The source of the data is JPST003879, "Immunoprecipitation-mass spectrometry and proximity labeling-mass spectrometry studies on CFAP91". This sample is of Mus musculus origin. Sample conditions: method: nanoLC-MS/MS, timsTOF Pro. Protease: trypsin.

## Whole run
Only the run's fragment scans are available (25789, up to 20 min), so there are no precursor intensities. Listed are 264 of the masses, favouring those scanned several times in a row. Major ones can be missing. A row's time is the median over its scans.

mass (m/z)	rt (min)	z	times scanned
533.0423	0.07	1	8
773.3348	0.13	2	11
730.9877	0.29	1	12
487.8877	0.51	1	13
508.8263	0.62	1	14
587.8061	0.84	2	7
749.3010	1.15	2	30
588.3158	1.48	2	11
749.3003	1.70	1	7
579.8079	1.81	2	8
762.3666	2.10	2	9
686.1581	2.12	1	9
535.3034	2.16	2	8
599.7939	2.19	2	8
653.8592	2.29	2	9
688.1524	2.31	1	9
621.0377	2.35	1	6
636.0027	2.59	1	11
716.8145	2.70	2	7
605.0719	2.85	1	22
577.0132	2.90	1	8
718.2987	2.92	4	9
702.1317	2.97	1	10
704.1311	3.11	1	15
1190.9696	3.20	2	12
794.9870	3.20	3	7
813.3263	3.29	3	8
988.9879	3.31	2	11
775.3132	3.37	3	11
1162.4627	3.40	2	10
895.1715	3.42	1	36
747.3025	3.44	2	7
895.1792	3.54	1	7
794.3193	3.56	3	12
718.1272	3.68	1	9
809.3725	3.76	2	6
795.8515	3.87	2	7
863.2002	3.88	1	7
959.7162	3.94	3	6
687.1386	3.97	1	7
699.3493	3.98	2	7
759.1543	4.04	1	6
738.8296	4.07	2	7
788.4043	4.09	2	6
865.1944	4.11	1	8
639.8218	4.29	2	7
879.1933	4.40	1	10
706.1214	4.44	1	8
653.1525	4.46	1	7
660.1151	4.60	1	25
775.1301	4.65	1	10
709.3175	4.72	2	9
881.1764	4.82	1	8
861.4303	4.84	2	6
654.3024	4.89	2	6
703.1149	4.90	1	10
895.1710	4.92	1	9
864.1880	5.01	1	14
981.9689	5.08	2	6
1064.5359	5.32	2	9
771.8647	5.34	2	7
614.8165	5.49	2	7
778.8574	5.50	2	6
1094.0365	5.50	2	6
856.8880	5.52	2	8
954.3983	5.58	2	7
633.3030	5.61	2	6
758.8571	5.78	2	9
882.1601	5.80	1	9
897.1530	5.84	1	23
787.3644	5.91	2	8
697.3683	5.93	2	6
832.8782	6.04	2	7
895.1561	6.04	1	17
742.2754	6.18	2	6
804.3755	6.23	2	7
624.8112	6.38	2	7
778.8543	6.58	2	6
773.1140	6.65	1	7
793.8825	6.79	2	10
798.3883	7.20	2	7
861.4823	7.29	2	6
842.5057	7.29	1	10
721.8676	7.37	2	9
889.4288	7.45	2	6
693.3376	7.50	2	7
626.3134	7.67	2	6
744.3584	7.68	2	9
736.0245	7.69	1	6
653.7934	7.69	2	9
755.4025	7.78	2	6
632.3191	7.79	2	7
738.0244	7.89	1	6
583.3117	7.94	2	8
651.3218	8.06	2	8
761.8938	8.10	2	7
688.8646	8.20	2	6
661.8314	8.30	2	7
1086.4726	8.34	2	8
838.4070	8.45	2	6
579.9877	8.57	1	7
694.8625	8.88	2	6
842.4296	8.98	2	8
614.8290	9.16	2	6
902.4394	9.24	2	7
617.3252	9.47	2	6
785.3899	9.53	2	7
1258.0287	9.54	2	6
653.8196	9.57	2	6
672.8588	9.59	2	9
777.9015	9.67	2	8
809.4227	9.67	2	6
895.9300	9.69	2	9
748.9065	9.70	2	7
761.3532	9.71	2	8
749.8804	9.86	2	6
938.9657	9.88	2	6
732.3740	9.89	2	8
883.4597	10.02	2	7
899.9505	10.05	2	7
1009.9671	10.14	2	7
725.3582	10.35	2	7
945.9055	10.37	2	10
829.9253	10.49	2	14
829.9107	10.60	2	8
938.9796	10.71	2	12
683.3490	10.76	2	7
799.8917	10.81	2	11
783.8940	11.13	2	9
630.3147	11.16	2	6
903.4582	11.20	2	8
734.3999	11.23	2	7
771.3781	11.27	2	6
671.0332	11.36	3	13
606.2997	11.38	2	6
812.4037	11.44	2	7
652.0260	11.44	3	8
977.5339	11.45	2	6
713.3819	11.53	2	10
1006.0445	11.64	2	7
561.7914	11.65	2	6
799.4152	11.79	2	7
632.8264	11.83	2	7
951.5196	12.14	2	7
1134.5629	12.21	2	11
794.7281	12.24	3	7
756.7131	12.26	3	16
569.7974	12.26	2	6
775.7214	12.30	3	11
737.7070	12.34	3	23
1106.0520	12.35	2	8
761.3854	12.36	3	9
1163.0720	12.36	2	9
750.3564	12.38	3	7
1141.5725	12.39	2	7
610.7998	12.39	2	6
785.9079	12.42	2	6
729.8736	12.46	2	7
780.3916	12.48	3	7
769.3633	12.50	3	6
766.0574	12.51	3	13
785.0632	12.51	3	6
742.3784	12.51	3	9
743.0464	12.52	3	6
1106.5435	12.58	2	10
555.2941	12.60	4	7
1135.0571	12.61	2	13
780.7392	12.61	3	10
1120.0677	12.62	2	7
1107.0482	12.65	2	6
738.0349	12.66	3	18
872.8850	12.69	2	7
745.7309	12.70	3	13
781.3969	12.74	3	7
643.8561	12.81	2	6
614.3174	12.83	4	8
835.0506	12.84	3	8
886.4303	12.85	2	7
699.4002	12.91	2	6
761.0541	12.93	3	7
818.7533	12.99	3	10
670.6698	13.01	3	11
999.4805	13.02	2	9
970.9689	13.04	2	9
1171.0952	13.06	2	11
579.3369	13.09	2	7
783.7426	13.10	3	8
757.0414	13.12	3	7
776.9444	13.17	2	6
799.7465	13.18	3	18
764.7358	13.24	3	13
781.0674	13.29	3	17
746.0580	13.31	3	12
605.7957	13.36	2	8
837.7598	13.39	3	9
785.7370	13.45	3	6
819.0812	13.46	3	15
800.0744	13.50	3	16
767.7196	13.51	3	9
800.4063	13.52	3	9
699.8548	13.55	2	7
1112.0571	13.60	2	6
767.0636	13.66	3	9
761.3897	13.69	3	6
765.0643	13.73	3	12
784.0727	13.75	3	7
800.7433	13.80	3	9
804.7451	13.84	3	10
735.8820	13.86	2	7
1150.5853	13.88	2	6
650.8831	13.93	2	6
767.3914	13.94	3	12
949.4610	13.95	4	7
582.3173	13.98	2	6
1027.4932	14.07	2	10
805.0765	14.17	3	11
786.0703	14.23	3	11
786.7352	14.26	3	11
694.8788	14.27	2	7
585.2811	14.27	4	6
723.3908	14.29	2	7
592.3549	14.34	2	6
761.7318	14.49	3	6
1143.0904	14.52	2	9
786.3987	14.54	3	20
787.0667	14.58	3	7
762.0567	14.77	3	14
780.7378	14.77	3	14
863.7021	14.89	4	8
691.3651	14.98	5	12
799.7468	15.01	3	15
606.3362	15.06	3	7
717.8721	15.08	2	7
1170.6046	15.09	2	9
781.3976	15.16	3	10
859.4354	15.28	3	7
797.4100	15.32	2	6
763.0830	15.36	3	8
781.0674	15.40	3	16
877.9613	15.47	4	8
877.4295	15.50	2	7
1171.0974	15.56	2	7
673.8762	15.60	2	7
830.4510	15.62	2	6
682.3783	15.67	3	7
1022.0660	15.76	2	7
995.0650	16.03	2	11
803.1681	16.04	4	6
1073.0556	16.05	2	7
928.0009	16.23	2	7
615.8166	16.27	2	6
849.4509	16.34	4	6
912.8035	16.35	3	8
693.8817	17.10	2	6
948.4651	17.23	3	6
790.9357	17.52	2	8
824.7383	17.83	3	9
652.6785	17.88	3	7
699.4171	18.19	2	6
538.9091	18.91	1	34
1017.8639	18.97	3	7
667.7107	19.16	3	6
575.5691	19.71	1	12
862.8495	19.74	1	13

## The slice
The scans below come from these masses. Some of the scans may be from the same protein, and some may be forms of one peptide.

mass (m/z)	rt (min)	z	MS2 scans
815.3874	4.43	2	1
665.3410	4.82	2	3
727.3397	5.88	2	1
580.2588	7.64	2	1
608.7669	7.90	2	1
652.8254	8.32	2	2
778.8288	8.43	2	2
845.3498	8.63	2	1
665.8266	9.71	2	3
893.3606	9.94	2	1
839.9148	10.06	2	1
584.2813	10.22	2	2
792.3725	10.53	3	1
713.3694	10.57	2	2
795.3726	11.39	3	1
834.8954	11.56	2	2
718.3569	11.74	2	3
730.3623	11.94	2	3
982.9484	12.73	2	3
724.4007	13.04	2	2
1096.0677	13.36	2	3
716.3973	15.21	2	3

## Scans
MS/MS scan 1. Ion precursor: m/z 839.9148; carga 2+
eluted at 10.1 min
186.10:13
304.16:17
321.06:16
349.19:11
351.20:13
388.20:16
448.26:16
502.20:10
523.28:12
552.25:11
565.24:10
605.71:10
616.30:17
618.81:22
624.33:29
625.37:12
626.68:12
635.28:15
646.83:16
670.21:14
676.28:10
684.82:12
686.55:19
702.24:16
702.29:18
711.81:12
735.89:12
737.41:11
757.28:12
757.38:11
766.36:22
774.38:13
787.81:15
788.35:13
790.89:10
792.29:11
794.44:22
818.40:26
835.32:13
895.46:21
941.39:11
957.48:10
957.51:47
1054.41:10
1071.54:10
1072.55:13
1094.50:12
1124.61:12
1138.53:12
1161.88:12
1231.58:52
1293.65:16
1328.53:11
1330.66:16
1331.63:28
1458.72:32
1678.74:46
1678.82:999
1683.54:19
ID: (+57.02)-YKVC(+57.02)NYGLTFTQK (prob. 0.40)
Protein: Non-selective voltage-gated ion channel VDAC3 (Vdac3, Q60931), if the peptide is right
Peak assignments: 349.19 b2; 448.26 b3; 523.28 y4; 616.30 y10 2+; 624.33 y5; 737.41 y6; 794.44 y7; 957.51 y8; 1071.54 y9; 1138.53 b9-H2O; 1231.58 y10; 1330.66 y11; 1458.72 y12; 1678.82 parent

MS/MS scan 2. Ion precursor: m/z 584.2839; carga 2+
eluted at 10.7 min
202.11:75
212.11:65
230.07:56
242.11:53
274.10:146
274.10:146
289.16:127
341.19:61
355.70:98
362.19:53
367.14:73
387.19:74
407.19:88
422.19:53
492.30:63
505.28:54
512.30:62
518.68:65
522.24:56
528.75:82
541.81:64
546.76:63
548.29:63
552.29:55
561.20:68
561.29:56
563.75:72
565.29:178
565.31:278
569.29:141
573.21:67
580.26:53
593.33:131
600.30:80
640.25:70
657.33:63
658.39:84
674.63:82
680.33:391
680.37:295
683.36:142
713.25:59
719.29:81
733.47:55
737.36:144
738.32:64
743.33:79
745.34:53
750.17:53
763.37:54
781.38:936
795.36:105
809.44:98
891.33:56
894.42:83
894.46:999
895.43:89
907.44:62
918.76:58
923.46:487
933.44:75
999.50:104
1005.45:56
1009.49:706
ID: (+57.02)-TDLTDYLNR (prob. 0.80)
Protein: Cytochrome b-c1 complex subunit 1, mitochondrial (Uqcrc1, Q9CZ13), if the peptide is right
Peak assignments: 274.10 b2; 289.16 y2; 387.19 b3; 565.31 y4; 680.33 y5; 763.37 y6-H2O; 781.38 y6; 894.46 y7; 1009.49 y8

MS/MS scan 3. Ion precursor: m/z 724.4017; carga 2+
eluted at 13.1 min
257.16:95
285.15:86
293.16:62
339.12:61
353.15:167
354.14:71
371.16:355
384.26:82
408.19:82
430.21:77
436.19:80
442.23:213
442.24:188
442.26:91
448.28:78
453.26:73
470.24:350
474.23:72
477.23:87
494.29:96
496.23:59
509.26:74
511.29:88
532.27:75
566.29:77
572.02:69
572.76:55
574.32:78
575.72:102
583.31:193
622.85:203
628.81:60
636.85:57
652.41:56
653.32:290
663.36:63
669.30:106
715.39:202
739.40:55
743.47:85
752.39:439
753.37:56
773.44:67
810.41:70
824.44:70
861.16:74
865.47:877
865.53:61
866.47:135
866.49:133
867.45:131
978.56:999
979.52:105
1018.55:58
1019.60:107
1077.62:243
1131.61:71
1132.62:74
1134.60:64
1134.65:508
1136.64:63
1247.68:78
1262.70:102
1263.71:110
ID: (+57.02)-GAQGVILVYDVTR (prob. 0.70)
Protein: Ras-related protein Rab-18 (Rab18, P35293), if the peptide is right
Peak assignments: 285.15 internal-QGV; 353.15 b4-H2O; 354.14 b4-NH3; 371.16 b4; 442.24 a5; 470.24 b5; 477.23 internal-VYDV; 566.29 b6-NH3; 583.31 b6; 622.85 y11-H2O 2+; 653.32 y5; 715.39 parent-H2O 2+; 752.39 y6; 865.47 y7; 978.56 y8; 1077.62 y9; 1134.65 y10; 1262.70 y11; 1263.71 y11 iso1

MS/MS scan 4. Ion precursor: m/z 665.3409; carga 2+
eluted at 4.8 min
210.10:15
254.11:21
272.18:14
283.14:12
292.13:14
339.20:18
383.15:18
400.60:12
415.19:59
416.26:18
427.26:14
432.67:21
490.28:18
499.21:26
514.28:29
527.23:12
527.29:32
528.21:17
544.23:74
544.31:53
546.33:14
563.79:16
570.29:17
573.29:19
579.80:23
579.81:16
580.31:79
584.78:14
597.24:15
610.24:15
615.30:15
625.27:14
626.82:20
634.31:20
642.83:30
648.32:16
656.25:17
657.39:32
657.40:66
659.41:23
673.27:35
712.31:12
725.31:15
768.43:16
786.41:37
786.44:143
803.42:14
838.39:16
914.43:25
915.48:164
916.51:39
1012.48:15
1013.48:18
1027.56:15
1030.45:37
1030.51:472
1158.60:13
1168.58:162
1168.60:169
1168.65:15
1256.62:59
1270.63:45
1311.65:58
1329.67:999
ID: VEADEEPSAVRK (prob. 0.90)
Protein: Proliferation marker protein Ki-67 (Mki67, E9PVX6)
Peak assignments: 415.19 b4; 544.23 b5; 657.40 y6; 673.27 b6; 768.43 y7-H2O; 786.44 y7; 915.48 y8; 1013.48 y9-NH3; 1030.51 y9

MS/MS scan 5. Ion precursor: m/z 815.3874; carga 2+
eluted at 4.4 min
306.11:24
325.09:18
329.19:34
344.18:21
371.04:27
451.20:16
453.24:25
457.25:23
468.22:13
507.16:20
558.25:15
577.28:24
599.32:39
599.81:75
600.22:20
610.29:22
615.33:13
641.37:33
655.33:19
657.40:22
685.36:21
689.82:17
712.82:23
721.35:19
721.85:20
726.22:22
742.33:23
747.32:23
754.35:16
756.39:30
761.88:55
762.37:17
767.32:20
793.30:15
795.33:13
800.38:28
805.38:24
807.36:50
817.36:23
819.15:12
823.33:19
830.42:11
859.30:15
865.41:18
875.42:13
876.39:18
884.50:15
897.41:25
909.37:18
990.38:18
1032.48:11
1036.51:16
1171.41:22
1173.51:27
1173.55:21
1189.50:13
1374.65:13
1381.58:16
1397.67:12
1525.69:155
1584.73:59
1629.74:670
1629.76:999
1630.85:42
ID: STDEPSEKDALQPGR (prob. 0.90)
Protein: Fructose-1,6-bisphosphatase 1 (Fbp1, Q9QXD6)
Peak assignments: 329.19 y3; 457.25 y4; 599.32 y11 2+; 641.37 y6; 655.33 y12-NH3 2+; 721.35 y13 2+; 721.85 y13 2+ iso1; 756.39 y7; 884.50 y8; 1173.51 b11; 1525.69 y14-NH3; 1629.76 parent

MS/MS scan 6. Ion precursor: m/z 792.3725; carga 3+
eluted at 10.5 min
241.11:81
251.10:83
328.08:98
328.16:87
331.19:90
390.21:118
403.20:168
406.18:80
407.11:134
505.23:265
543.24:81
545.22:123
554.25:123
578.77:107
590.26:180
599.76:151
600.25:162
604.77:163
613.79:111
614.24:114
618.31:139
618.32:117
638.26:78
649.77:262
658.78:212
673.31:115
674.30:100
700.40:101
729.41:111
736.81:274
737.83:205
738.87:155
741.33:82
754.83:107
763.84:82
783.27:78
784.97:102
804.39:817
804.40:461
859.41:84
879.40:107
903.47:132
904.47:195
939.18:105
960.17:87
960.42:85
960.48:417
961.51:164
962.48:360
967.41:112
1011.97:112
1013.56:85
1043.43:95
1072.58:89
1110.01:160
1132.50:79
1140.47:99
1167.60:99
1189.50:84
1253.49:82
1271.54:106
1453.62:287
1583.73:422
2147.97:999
ID: (+57.02)-VASEQSSHATC(+57.02)TVGVWIDAGSR (prob. 0.40)
Protein: Cytochrome b-c1 complex subunit 1, mitochondrial (Uqcrc1, Q9CZ13), if the peptide is right
Peak assignments: 390.21 y4; 505.23 y5; 554.25 b5-H2O; 618.32 y6; 649.77 b12-H2O 2+; 658.78 b12 2+; 804.40 y7; 879.40 b16 2+; 903.47 y8; 960.48 y9; 1110.01 y21 2+; 2147.97 y20

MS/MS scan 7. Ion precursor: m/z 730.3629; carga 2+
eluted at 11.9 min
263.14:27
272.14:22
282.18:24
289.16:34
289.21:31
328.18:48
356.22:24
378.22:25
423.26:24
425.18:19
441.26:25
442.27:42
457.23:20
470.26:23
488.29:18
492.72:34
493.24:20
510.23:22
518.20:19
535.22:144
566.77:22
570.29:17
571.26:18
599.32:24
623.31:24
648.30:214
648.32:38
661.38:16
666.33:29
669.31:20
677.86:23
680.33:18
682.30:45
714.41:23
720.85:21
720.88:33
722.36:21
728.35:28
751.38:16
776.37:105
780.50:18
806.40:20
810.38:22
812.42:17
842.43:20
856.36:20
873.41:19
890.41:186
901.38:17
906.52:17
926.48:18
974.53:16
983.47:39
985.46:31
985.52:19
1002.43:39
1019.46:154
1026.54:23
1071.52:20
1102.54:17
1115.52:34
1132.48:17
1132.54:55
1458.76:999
ID: VDILENQLMDNR (prob. 0.99)
Protein: Glutathione S-transferase Mu 7 (Gstm7, Q80W21)
Peak assignments: 272.14 y2-NH3; 289.16 y2; 328.18 b3; 356.22 internal-ILE; 423.26 b4-H2O; 441.26 b4; 470.26 internal-ILEN; 510.23 y8 2+; 518.20 y4-NH3; 535.22 y4; 566.77 y9 2+; 623.31 y10 2+; 648.32 y5; 776.37 y6; 812.42 b7; 890.41 y7; 1002.43 y8-NH3; 1019.46 y8; 1115.52 y9-NH3; 1132.54 y9

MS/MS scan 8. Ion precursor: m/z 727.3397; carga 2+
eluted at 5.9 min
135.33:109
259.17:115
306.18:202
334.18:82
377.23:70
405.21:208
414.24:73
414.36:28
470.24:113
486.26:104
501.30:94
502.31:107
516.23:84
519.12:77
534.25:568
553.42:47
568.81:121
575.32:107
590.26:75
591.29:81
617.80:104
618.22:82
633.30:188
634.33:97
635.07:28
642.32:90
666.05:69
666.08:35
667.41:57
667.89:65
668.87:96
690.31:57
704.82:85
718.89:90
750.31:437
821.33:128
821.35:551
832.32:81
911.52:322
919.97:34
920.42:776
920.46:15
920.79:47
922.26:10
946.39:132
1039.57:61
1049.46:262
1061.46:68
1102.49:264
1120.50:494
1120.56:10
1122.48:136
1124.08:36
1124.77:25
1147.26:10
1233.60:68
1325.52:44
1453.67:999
ID: (+57.02)-YLAEVAC(+57.02)GDDRK (prob. 0.85)
Protein: 14-3-3 protein theta (Ywhaq, P68254)
Peak assignments: 306.18 a2; 334.18 b2; 405.21 b3; 516.23 y4-NH3; 534.25 b4; 750.31 y6; 821.35 y7; 920.42 y8; 1049.46 y9; 1102.49 y10-H2O; 1120.50 y10; 1233.60 y11; 1453.67 parent

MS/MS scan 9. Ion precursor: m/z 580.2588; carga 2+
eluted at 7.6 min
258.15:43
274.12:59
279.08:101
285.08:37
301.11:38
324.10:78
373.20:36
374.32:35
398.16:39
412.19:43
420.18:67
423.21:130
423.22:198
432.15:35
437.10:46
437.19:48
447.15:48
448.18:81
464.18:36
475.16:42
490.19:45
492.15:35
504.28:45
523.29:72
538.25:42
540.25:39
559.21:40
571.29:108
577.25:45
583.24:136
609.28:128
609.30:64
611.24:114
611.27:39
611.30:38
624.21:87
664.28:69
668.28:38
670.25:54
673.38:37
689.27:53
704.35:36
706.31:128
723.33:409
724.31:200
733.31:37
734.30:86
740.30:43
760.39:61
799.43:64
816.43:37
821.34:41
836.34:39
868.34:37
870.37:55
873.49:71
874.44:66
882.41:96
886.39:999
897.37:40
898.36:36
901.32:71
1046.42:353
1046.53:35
ID: LC(+57.02)YNADFEK (prob. 0.99)
Protein: Glutathione S-transferase Mu 7 (Gstm7, Q80W21)
Peak assignments: 258.15 y2-H2O; 274.12 b2; 301.11 internal-NAD; 324.10 internal-C(+57.02)Y; 423.22 y3; 437.19 b3; 538.25 y4; 609.28 y5; 706.31 y6-NH3; 723.33 y6; 886.39 y7; 1046.42 y8

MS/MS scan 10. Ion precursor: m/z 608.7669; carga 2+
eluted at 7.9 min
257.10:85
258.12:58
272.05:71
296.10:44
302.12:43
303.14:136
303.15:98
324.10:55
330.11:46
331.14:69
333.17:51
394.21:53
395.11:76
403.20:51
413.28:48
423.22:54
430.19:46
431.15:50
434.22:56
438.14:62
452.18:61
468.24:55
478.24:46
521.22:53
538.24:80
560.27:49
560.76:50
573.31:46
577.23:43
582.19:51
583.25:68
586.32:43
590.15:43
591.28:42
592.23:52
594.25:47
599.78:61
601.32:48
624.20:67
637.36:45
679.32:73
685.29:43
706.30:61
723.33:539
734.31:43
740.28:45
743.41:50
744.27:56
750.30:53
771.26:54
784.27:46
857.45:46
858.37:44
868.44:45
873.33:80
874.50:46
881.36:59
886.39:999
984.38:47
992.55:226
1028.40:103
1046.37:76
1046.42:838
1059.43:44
Compared with scan 9, the neutral mass is about 57.02 Da heavier. Recurring here: scan 9's y3, y4, y6, y7 and y8. Moved by the same mass: scan 9's b2 to 331.14.
ID: (+57.02)-LC(+57.02)YNADFEK (prob. 0.90)
Protein: Glutathione S-transferase Mu 7 (Gstm7, Q80W21)
Peak assignments: 303.15 a2; 324.10 internal-C(+57.02)Y; 331.14 b2; 423.22 y3; 438.14 internal-C(+57.02)YN; 521.22 y4-NH3; 538.24 y4; 591.28 y5-H2O; 706.30 y6-NH3; 723.33 y6; 886.39 y7; 1028.40 y8-H2O; 1046.42 y8

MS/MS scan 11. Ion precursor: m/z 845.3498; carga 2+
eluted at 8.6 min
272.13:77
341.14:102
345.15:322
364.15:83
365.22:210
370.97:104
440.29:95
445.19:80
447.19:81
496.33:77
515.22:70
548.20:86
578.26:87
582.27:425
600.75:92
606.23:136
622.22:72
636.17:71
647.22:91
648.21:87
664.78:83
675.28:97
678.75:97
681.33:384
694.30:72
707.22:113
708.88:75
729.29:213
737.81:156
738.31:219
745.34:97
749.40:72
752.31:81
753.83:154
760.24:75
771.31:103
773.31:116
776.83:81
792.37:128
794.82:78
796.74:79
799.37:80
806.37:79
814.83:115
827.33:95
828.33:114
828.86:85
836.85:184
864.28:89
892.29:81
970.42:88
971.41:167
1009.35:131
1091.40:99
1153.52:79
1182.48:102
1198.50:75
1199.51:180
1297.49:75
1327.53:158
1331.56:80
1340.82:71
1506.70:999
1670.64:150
ID: (+57.02)-ASFENNC(+57.02)EVGC(+57.02)FAK (prob. 0.70)
Protein: Eukaryotic translation initiation factor 6 (Eif6, O55135), if the peptide is right
Peak assignments: 345.15 b3-H2O; 364.15 internal-SFE; 365.22 y3; 582.27 y5; 681.33 y6; 729.29 y12-NH3 2+; 737.81 y12 2+; 738.31 y12 2+ iso1; 792.37 y7-H2O; 836.85 parent-NH3 2+; 970.42 y8; 1009.35 b8; 1091.40 b9-NH3; 1198.50 y10; 1327.53 y11

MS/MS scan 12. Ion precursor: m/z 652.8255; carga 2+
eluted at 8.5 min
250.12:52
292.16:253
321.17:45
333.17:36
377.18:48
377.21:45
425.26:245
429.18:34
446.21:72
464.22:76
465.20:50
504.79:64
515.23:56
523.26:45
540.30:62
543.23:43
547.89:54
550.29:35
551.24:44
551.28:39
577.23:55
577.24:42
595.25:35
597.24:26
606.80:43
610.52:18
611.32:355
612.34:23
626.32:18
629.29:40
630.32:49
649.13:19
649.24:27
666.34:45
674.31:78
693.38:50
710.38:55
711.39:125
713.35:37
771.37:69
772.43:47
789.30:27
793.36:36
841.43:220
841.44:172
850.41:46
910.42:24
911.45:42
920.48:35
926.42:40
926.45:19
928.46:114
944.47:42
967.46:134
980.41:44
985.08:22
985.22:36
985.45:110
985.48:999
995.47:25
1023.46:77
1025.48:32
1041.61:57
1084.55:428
ID: (+57.02)-YVGSMVADIHR (prob. 0.90)
Protein: Fructose-1,6-bisphosphatase 1 (Fbp1, Q9QXD6)
Peak assignments: 292.16 a2; 377.18 b3; 425.26 y3; 446.21 b4-H2O; 464.22 b4; 523.26 y4-NH3; 540.30 y4; 577.24 b5-H2O; 595.25 b5; 611.32 y5; 693.38 y6-NH3; 710.38 y6; 841.44 y7; 911.45 y8-NH3; 928.46 y8; 967.46 y9-H2O; 985.48 y9; 1084.55 y10

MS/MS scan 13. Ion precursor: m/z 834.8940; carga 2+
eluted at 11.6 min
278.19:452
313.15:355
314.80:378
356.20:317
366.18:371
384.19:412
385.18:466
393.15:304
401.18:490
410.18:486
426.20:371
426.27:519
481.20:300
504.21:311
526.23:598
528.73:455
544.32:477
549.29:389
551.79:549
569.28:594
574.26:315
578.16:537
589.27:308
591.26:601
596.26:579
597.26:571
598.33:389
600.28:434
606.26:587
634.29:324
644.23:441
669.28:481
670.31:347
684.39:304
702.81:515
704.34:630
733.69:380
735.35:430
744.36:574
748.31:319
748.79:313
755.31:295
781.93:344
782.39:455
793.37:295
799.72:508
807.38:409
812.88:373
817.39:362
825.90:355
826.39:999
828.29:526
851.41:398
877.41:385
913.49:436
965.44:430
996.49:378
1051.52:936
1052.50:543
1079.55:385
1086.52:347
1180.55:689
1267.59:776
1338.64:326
ID: TGATASESLFISNHAY (prob. 0.99)
Protein: a variant or close relative of Fructose-bisphosphate aldolase A (Aldoa, P05064)
Peak assignments: 313.15 b4-H2O; 384.19 b5-H2O; 410.18 internal-SNHA; 504.21 y4; 591.26 y5; 634.29 y11 2+; 704.34 y6; 735.35 b15-H2O 2+; 744.36 b15 2+; 825.90 parent-H2O 2+; 826.39 parent-NH3 2+; 851.41 y7; 1051.52 y9; 1180.55 y10; 1267.59 y11; 1338.64 y12

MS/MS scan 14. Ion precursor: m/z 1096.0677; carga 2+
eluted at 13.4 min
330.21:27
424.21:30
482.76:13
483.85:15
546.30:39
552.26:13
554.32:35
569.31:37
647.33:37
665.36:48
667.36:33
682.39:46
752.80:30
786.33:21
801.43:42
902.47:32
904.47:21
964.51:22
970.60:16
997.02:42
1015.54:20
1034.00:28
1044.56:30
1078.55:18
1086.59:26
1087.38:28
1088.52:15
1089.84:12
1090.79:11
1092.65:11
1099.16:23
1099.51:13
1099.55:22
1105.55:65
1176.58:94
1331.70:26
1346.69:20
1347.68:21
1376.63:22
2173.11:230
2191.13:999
ID: QAGIAQLYGIAGSTNVTGDQVK (prob. 0.90)
Protein: Fructose-1,6-bisphosphatase 1 (Fbp1, Q9QXD6)
Peak assignments: 424.21 b5-NH3; 569.31 b6; 647.33 y6; 665.36 b7-NH3; 682.39 b7; 902.47 b9; 1015.54 b10; 1086.59 b11; 1088.52 y11-NH3; 1105.55 y11; 1176.58 y12; 1331.70 b14; 1346.69 y14; 2191.13 parent

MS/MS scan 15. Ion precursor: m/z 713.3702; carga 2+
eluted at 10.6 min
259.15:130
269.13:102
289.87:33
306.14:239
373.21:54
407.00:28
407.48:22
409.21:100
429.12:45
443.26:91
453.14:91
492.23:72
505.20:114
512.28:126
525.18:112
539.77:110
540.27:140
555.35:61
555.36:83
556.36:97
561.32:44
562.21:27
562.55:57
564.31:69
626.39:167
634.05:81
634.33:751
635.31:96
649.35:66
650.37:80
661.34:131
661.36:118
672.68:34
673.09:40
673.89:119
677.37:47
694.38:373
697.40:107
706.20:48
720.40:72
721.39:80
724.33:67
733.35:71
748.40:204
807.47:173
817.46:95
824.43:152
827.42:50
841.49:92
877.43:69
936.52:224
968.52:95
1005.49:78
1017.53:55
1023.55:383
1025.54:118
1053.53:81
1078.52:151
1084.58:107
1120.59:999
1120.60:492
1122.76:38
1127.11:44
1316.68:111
ID: SAFPSEILHAPEK (prob. 0.99)
Protein: Epoxide hydrolase 1 (Ephx1, Q9D379)
Peak assignments: 306.14 b3; 373.21 y3; 512.28 y9 2+; 634.33 y11 2+; 661.34 y12-NH3 2+; 677.37 y6-NH3; 694.38 y6; 807.47 y7; 827.42 b8-H2O; 936.52 y8; 1023.55 y9; 1025.54 a10; 1053.53 b10; 1120.60 y10

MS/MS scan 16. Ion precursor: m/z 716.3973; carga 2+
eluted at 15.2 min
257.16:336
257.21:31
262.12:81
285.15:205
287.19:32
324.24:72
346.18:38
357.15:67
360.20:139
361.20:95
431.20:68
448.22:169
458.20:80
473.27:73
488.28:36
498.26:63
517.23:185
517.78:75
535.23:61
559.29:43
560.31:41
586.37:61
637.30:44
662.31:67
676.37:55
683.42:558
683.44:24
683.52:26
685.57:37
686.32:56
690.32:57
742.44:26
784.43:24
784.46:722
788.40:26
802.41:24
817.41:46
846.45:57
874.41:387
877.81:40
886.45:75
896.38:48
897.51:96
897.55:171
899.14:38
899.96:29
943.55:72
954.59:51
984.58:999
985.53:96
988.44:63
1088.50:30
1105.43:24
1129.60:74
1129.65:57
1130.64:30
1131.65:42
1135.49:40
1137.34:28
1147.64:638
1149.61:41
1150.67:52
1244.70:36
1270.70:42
ID: (+57.02)-NIYSLTPLLGQR (prob. 0.70)
Protein: Epoxide hydrolase 1 (Ephx1, Q9D379), if the peptide is right
Peak assignments: 257.16 a2; 285.15 b2; 360.20 y3; 431.20 b3-NH3; 448.22 b3; 473.27 y4; 517.23 b4-H2O; 586.37 y5; 683.42 y6; 784.46 y7; 846.45 b7; 897.55 y8; 984.58 y9; 1129.60 b10; 1129.65 y10-H2O; 1130.64 y10-NH3; 1131.65 y10-NH3 iso1; 1147.64 y10

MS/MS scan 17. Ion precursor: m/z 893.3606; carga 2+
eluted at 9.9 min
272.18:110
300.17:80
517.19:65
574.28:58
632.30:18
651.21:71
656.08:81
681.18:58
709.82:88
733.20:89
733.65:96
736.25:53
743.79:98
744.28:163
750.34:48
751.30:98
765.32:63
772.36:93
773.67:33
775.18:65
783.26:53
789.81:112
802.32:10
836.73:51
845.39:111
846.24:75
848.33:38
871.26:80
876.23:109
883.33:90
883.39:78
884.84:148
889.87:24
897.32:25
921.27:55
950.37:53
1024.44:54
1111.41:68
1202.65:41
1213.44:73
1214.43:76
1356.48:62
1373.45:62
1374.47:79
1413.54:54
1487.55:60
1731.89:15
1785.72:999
ID: WIIC(+57.02)C(+57.02)C(+57.02)GATEC(+57.02)EAR (prob. 0.90)
Protein: Barrier-to-autointegration factor-like protein (Banf2, Q8BVR0)
Peak assignments: 272.18 a2; 300.17 b2; 743.79 y12 2+; 765.32 y6; 884.84 parent-NH3 2+; 950.37 b7; 1213.44 y10; 1373.45 y11; 1374.47 y11 iso1; 1785.72 parent

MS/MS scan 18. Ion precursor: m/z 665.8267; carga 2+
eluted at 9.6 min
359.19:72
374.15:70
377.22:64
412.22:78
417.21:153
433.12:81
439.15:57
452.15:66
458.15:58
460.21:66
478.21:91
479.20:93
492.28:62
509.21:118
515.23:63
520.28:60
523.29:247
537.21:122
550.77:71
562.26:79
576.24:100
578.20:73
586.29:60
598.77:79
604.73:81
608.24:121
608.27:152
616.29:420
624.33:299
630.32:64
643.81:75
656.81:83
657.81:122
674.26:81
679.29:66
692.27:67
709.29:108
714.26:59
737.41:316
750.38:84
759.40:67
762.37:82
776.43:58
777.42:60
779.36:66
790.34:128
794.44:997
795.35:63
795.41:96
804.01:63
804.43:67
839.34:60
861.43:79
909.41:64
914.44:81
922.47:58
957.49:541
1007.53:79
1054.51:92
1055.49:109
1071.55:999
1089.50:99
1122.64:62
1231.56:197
ID: VC(+57.02)NYGLTFTQK (prob. 0.99)
Protein: Non-selective voltage-gated ion channel VDAC3 (Vdac3, Q60931)
Peak assignments: 359.19 y3-NH3; 374.15 b3; 509.21 a4; 523.29 y4; 537.21 b4; 616.29 y10 2+; 624.33 y5; 656.81 parent-H2O 2+; 737.41 y6; 776.43 y7-H2O; 777.42 y7-NH3; 790.34 b7-H2O; 794.44 y7; 957.49 y8; 1054.51 y9-NH3; 1071.55 y9; 1231.56 y10

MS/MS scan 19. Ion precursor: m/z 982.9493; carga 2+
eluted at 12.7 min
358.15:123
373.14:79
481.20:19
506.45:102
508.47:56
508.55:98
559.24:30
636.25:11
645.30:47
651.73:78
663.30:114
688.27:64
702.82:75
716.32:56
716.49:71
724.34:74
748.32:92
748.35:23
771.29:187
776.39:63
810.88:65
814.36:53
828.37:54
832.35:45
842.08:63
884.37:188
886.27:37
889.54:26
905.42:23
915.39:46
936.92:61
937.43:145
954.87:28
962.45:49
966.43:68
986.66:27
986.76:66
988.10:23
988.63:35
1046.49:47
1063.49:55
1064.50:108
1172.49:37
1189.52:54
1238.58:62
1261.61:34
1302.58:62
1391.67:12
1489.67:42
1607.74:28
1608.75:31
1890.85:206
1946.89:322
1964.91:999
ID: (+57.02)-WNTDNTLGTEISWENK (prob. 0.40)
Protein: Non-selective voltage-gated ion channel VDAC3 (Vdac3, Q60931), if the peptide is right
Peak assignments: 358.15 b2; 559.24 y4-NH3; 645.30 y5-H2O; 663.30 y5; 688.27 b5; 771.29 b6-H2O; 776.39 y6; 884.37 b7-H2O; 905.42 y7; 1046.49 y9-NH3; 1063.49 y9; 1172.49 b10-NH3; 1189.52 b10; 1302.58 b11; 1391.67 y12; 1489.67 y13-NH3; 1607.74 y14; 1608.75 y14 iso1

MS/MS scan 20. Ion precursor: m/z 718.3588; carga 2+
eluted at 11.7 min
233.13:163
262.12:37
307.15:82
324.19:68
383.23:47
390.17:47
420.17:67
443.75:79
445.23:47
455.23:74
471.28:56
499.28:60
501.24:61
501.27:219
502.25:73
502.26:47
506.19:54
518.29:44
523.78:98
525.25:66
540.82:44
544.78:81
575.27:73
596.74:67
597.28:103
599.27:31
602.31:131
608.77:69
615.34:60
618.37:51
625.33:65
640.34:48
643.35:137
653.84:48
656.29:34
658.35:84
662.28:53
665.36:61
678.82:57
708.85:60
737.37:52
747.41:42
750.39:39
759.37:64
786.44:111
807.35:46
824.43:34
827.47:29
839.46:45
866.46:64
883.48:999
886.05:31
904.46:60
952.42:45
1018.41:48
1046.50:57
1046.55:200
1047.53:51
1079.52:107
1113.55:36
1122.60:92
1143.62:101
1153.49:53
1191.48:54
ID: (+42.01)-SYPYPALTPEQK (prob. 0.99)
Protein: a variant or close relative of Fructose-bisphosphate aldolase A (Aldoa, P05064)
Peak assignments: 390.17 b3; 501.27 y4; 523.78 y9 2+; 602.31 y5; 643.35 internal-PYPALT; 653.84 y11 2+; 786.44 y7; 866.46 y8-NH3; 883.48 y8; 1046.55 y9; 1143.62 y10

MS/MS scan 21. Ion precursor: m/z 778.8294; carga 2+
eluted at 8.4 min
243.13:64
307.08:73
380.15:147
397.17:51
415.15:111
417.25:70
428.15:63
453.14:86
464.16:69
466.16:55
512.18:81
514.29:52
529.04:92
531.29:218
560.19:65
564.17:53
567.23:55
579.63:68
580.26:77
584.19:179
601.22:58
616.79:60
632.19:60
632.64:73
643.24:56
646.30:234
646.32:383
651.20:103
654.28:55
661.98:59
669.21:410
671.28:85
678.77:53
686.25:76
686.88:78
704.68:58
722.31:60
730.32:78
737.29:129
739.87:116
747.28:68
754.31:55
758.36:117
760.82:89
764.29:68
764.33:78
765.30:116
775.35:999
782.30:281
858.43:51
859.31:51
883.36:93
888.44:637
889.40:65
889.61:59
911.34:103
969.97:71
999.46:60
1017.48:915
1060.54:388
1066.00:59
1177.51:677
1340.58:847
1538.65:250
ID: SEYC(+57.02)ELEDGGLER (prob. 0.99)
Protein: a variant or close relative of Epoxide hydrolase 1 (Ephx1, Q9D379)
Peak assignments: 243.13 internal-EL; 380.15 b3; 417.25 y3; 531.29 y5; 580.26 y10-H2O 2+; 646.32 y6; 651.20 b5-H2O; 669.21 b5; 764.29 b6-H2O; 775.35 y7; 782.30 b6; 888.44 y8; 911.34 b7; 999.46 y9-H2O; 1017.48 y9; 1177.51 y10; 1340.58 y11

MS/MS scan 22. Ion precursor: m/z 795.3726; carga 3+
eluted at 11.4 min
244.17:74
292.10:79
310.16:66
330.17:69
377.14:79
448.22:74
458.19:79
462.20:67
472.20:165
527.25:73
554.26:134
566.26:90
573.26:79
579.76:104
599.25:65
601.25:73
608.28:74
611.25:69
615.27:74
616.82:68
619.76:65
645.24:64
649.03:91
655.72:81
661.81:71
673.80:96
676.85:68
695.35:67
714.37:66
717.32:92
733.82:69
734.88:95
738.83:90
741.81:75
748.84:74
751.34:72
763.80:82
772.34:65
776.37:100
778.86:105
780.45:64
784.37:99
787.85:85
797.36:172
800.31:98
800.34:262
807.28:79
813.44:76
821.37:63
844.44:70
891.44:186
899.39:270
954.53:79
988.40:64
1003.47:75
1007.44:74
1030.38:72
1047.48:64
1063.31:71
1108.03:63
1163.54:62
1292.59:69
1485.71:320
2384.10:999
ID: (+57.02)-NHYQAEVFSVNFAESEEAKK (prob. 0.25) / NH(+57.02)YQAEVFSVNFAESEEAKK (prob. 0.15)
The fragments leave the site open.
Protein: Alpha-1-antitrypsin 1-1 (Serpina1a, P07758) (or a close relative), if the peptide is right
Peak assignments for the leading candidate: 292.10 b2-NH3; 462.20 internal-NFAE; 472.20 b3; 608.28 b10-NH3 2+; 673.80 b11 2+; 738.83 b12-NH3 2+; 772.34 a6; 784.37 y14-NH3 2+; 800.34 b6; 891.44 y8; 899.39 b7; 1485.71 y13; 2384.10 parent

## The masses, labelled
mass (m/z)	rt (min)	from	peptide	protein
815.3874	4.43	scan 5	STDEPSEKDALQPGR	Fbp1
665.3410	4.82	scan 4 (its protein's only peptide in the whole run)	VEADEEPSAVRK	Mki67 (rests on one peptide)
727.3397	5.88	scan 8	(+57.02)-YLAEVAC(+57.02)GDDRK	Ywhaq
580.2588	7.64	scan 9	LC(+57.02)YNADFEK	Gstm7
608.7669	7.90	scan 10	(+57.02)-LC(+57.02)YNADFEK	Gstm7
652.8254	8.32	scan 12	(+57.02)-YVGSMVADIHR	Fbp1
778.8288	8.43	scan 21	SEYC(+57.02)ELEDGGLER	a variant or close relative of Ephx1
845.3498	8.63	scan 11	(+57.02)-ASFENNC(+57.02)EVGC(+57.02)FAK (uncertain)	Eif6, if the peptide is right
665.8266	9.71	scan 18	VC(+57.02)NYGLTFTQK	Vdac3
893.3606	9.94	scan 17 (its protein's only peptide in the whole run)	WIIC(+57.02)C(+57.02)C(+57.02)GATEC(+57.02)EAR	Banf2 (rests on one peptide)
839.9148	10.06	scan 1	(+57.02)-YKVC(+57.02)NYGLTFTQK (only a guess)	Vdac3, if the peptide is right
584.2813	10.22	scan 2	(+57.02)-TDLTDYLNR (uncertain)	Uqcrc1, if the peptide is right
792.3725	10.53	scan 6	(+57.02)-VASEQSSHATC(+57.02)TVGVWIDAGSR (only a guess)	Uqcrc1, if the peptide is right
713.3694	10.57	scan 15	SAFPSEILHAPEK	Ephx1
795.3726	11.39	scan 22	(+57.02)-NHYQAEVFSVNFAESEEAKK (only a guess)	Serpina1a (or a close relative), if the peptide is right
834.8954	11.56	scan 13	TGATASESLFISNHAY	a variant or close relative of Aldoa
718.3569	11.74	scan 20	(+42.01)-SYPYPALTPEQK	a variant or close relative of Aldoa
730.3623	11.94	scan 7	VDILENQLMDNR	Gstm7
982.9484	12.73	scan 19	(+57.02)-WNTDNTLGTEISWENK (only a guess)	Vdac3, if the peptide is right
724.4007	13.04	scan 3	(+57.02)-GAQGVILVYDVTR (uncertain)	Rab18, if the peptide is right
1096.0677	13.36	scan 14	QAGIAQLYGIAGSTNVTGDQVK	Fbp1
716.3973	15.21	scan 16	(+57.02)-NIYSLTPLLGQR (uncertain)	Ephx1, if the peptide is right

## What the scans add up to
- Scans 5, 12 and 14: 3 peptides of Fructose-1,6-bisphosphatase 1 (Fbp1, Q9QXD6). These scans cover residues 51-72, 144-158 and 245-255 of its 338 residues.
- Scans 7, 9 and 10: 2 peptides of Glutathione S-transferase Mu 7 (Gstm7, Q80W21). These scans cover residues 97-108 and 114-122 of its 218 residues.
- Scans 13 and 20: 2 peptides of Fructose-bisphosphate aldolase A (Aldoa, P05064) or of its close relatives.
- Scans 15 and 21: 2 peptides of Epoxide hydrolase 1 (Ephx1, Q9D379) or of its close relatives. Scan 16 may belong here too.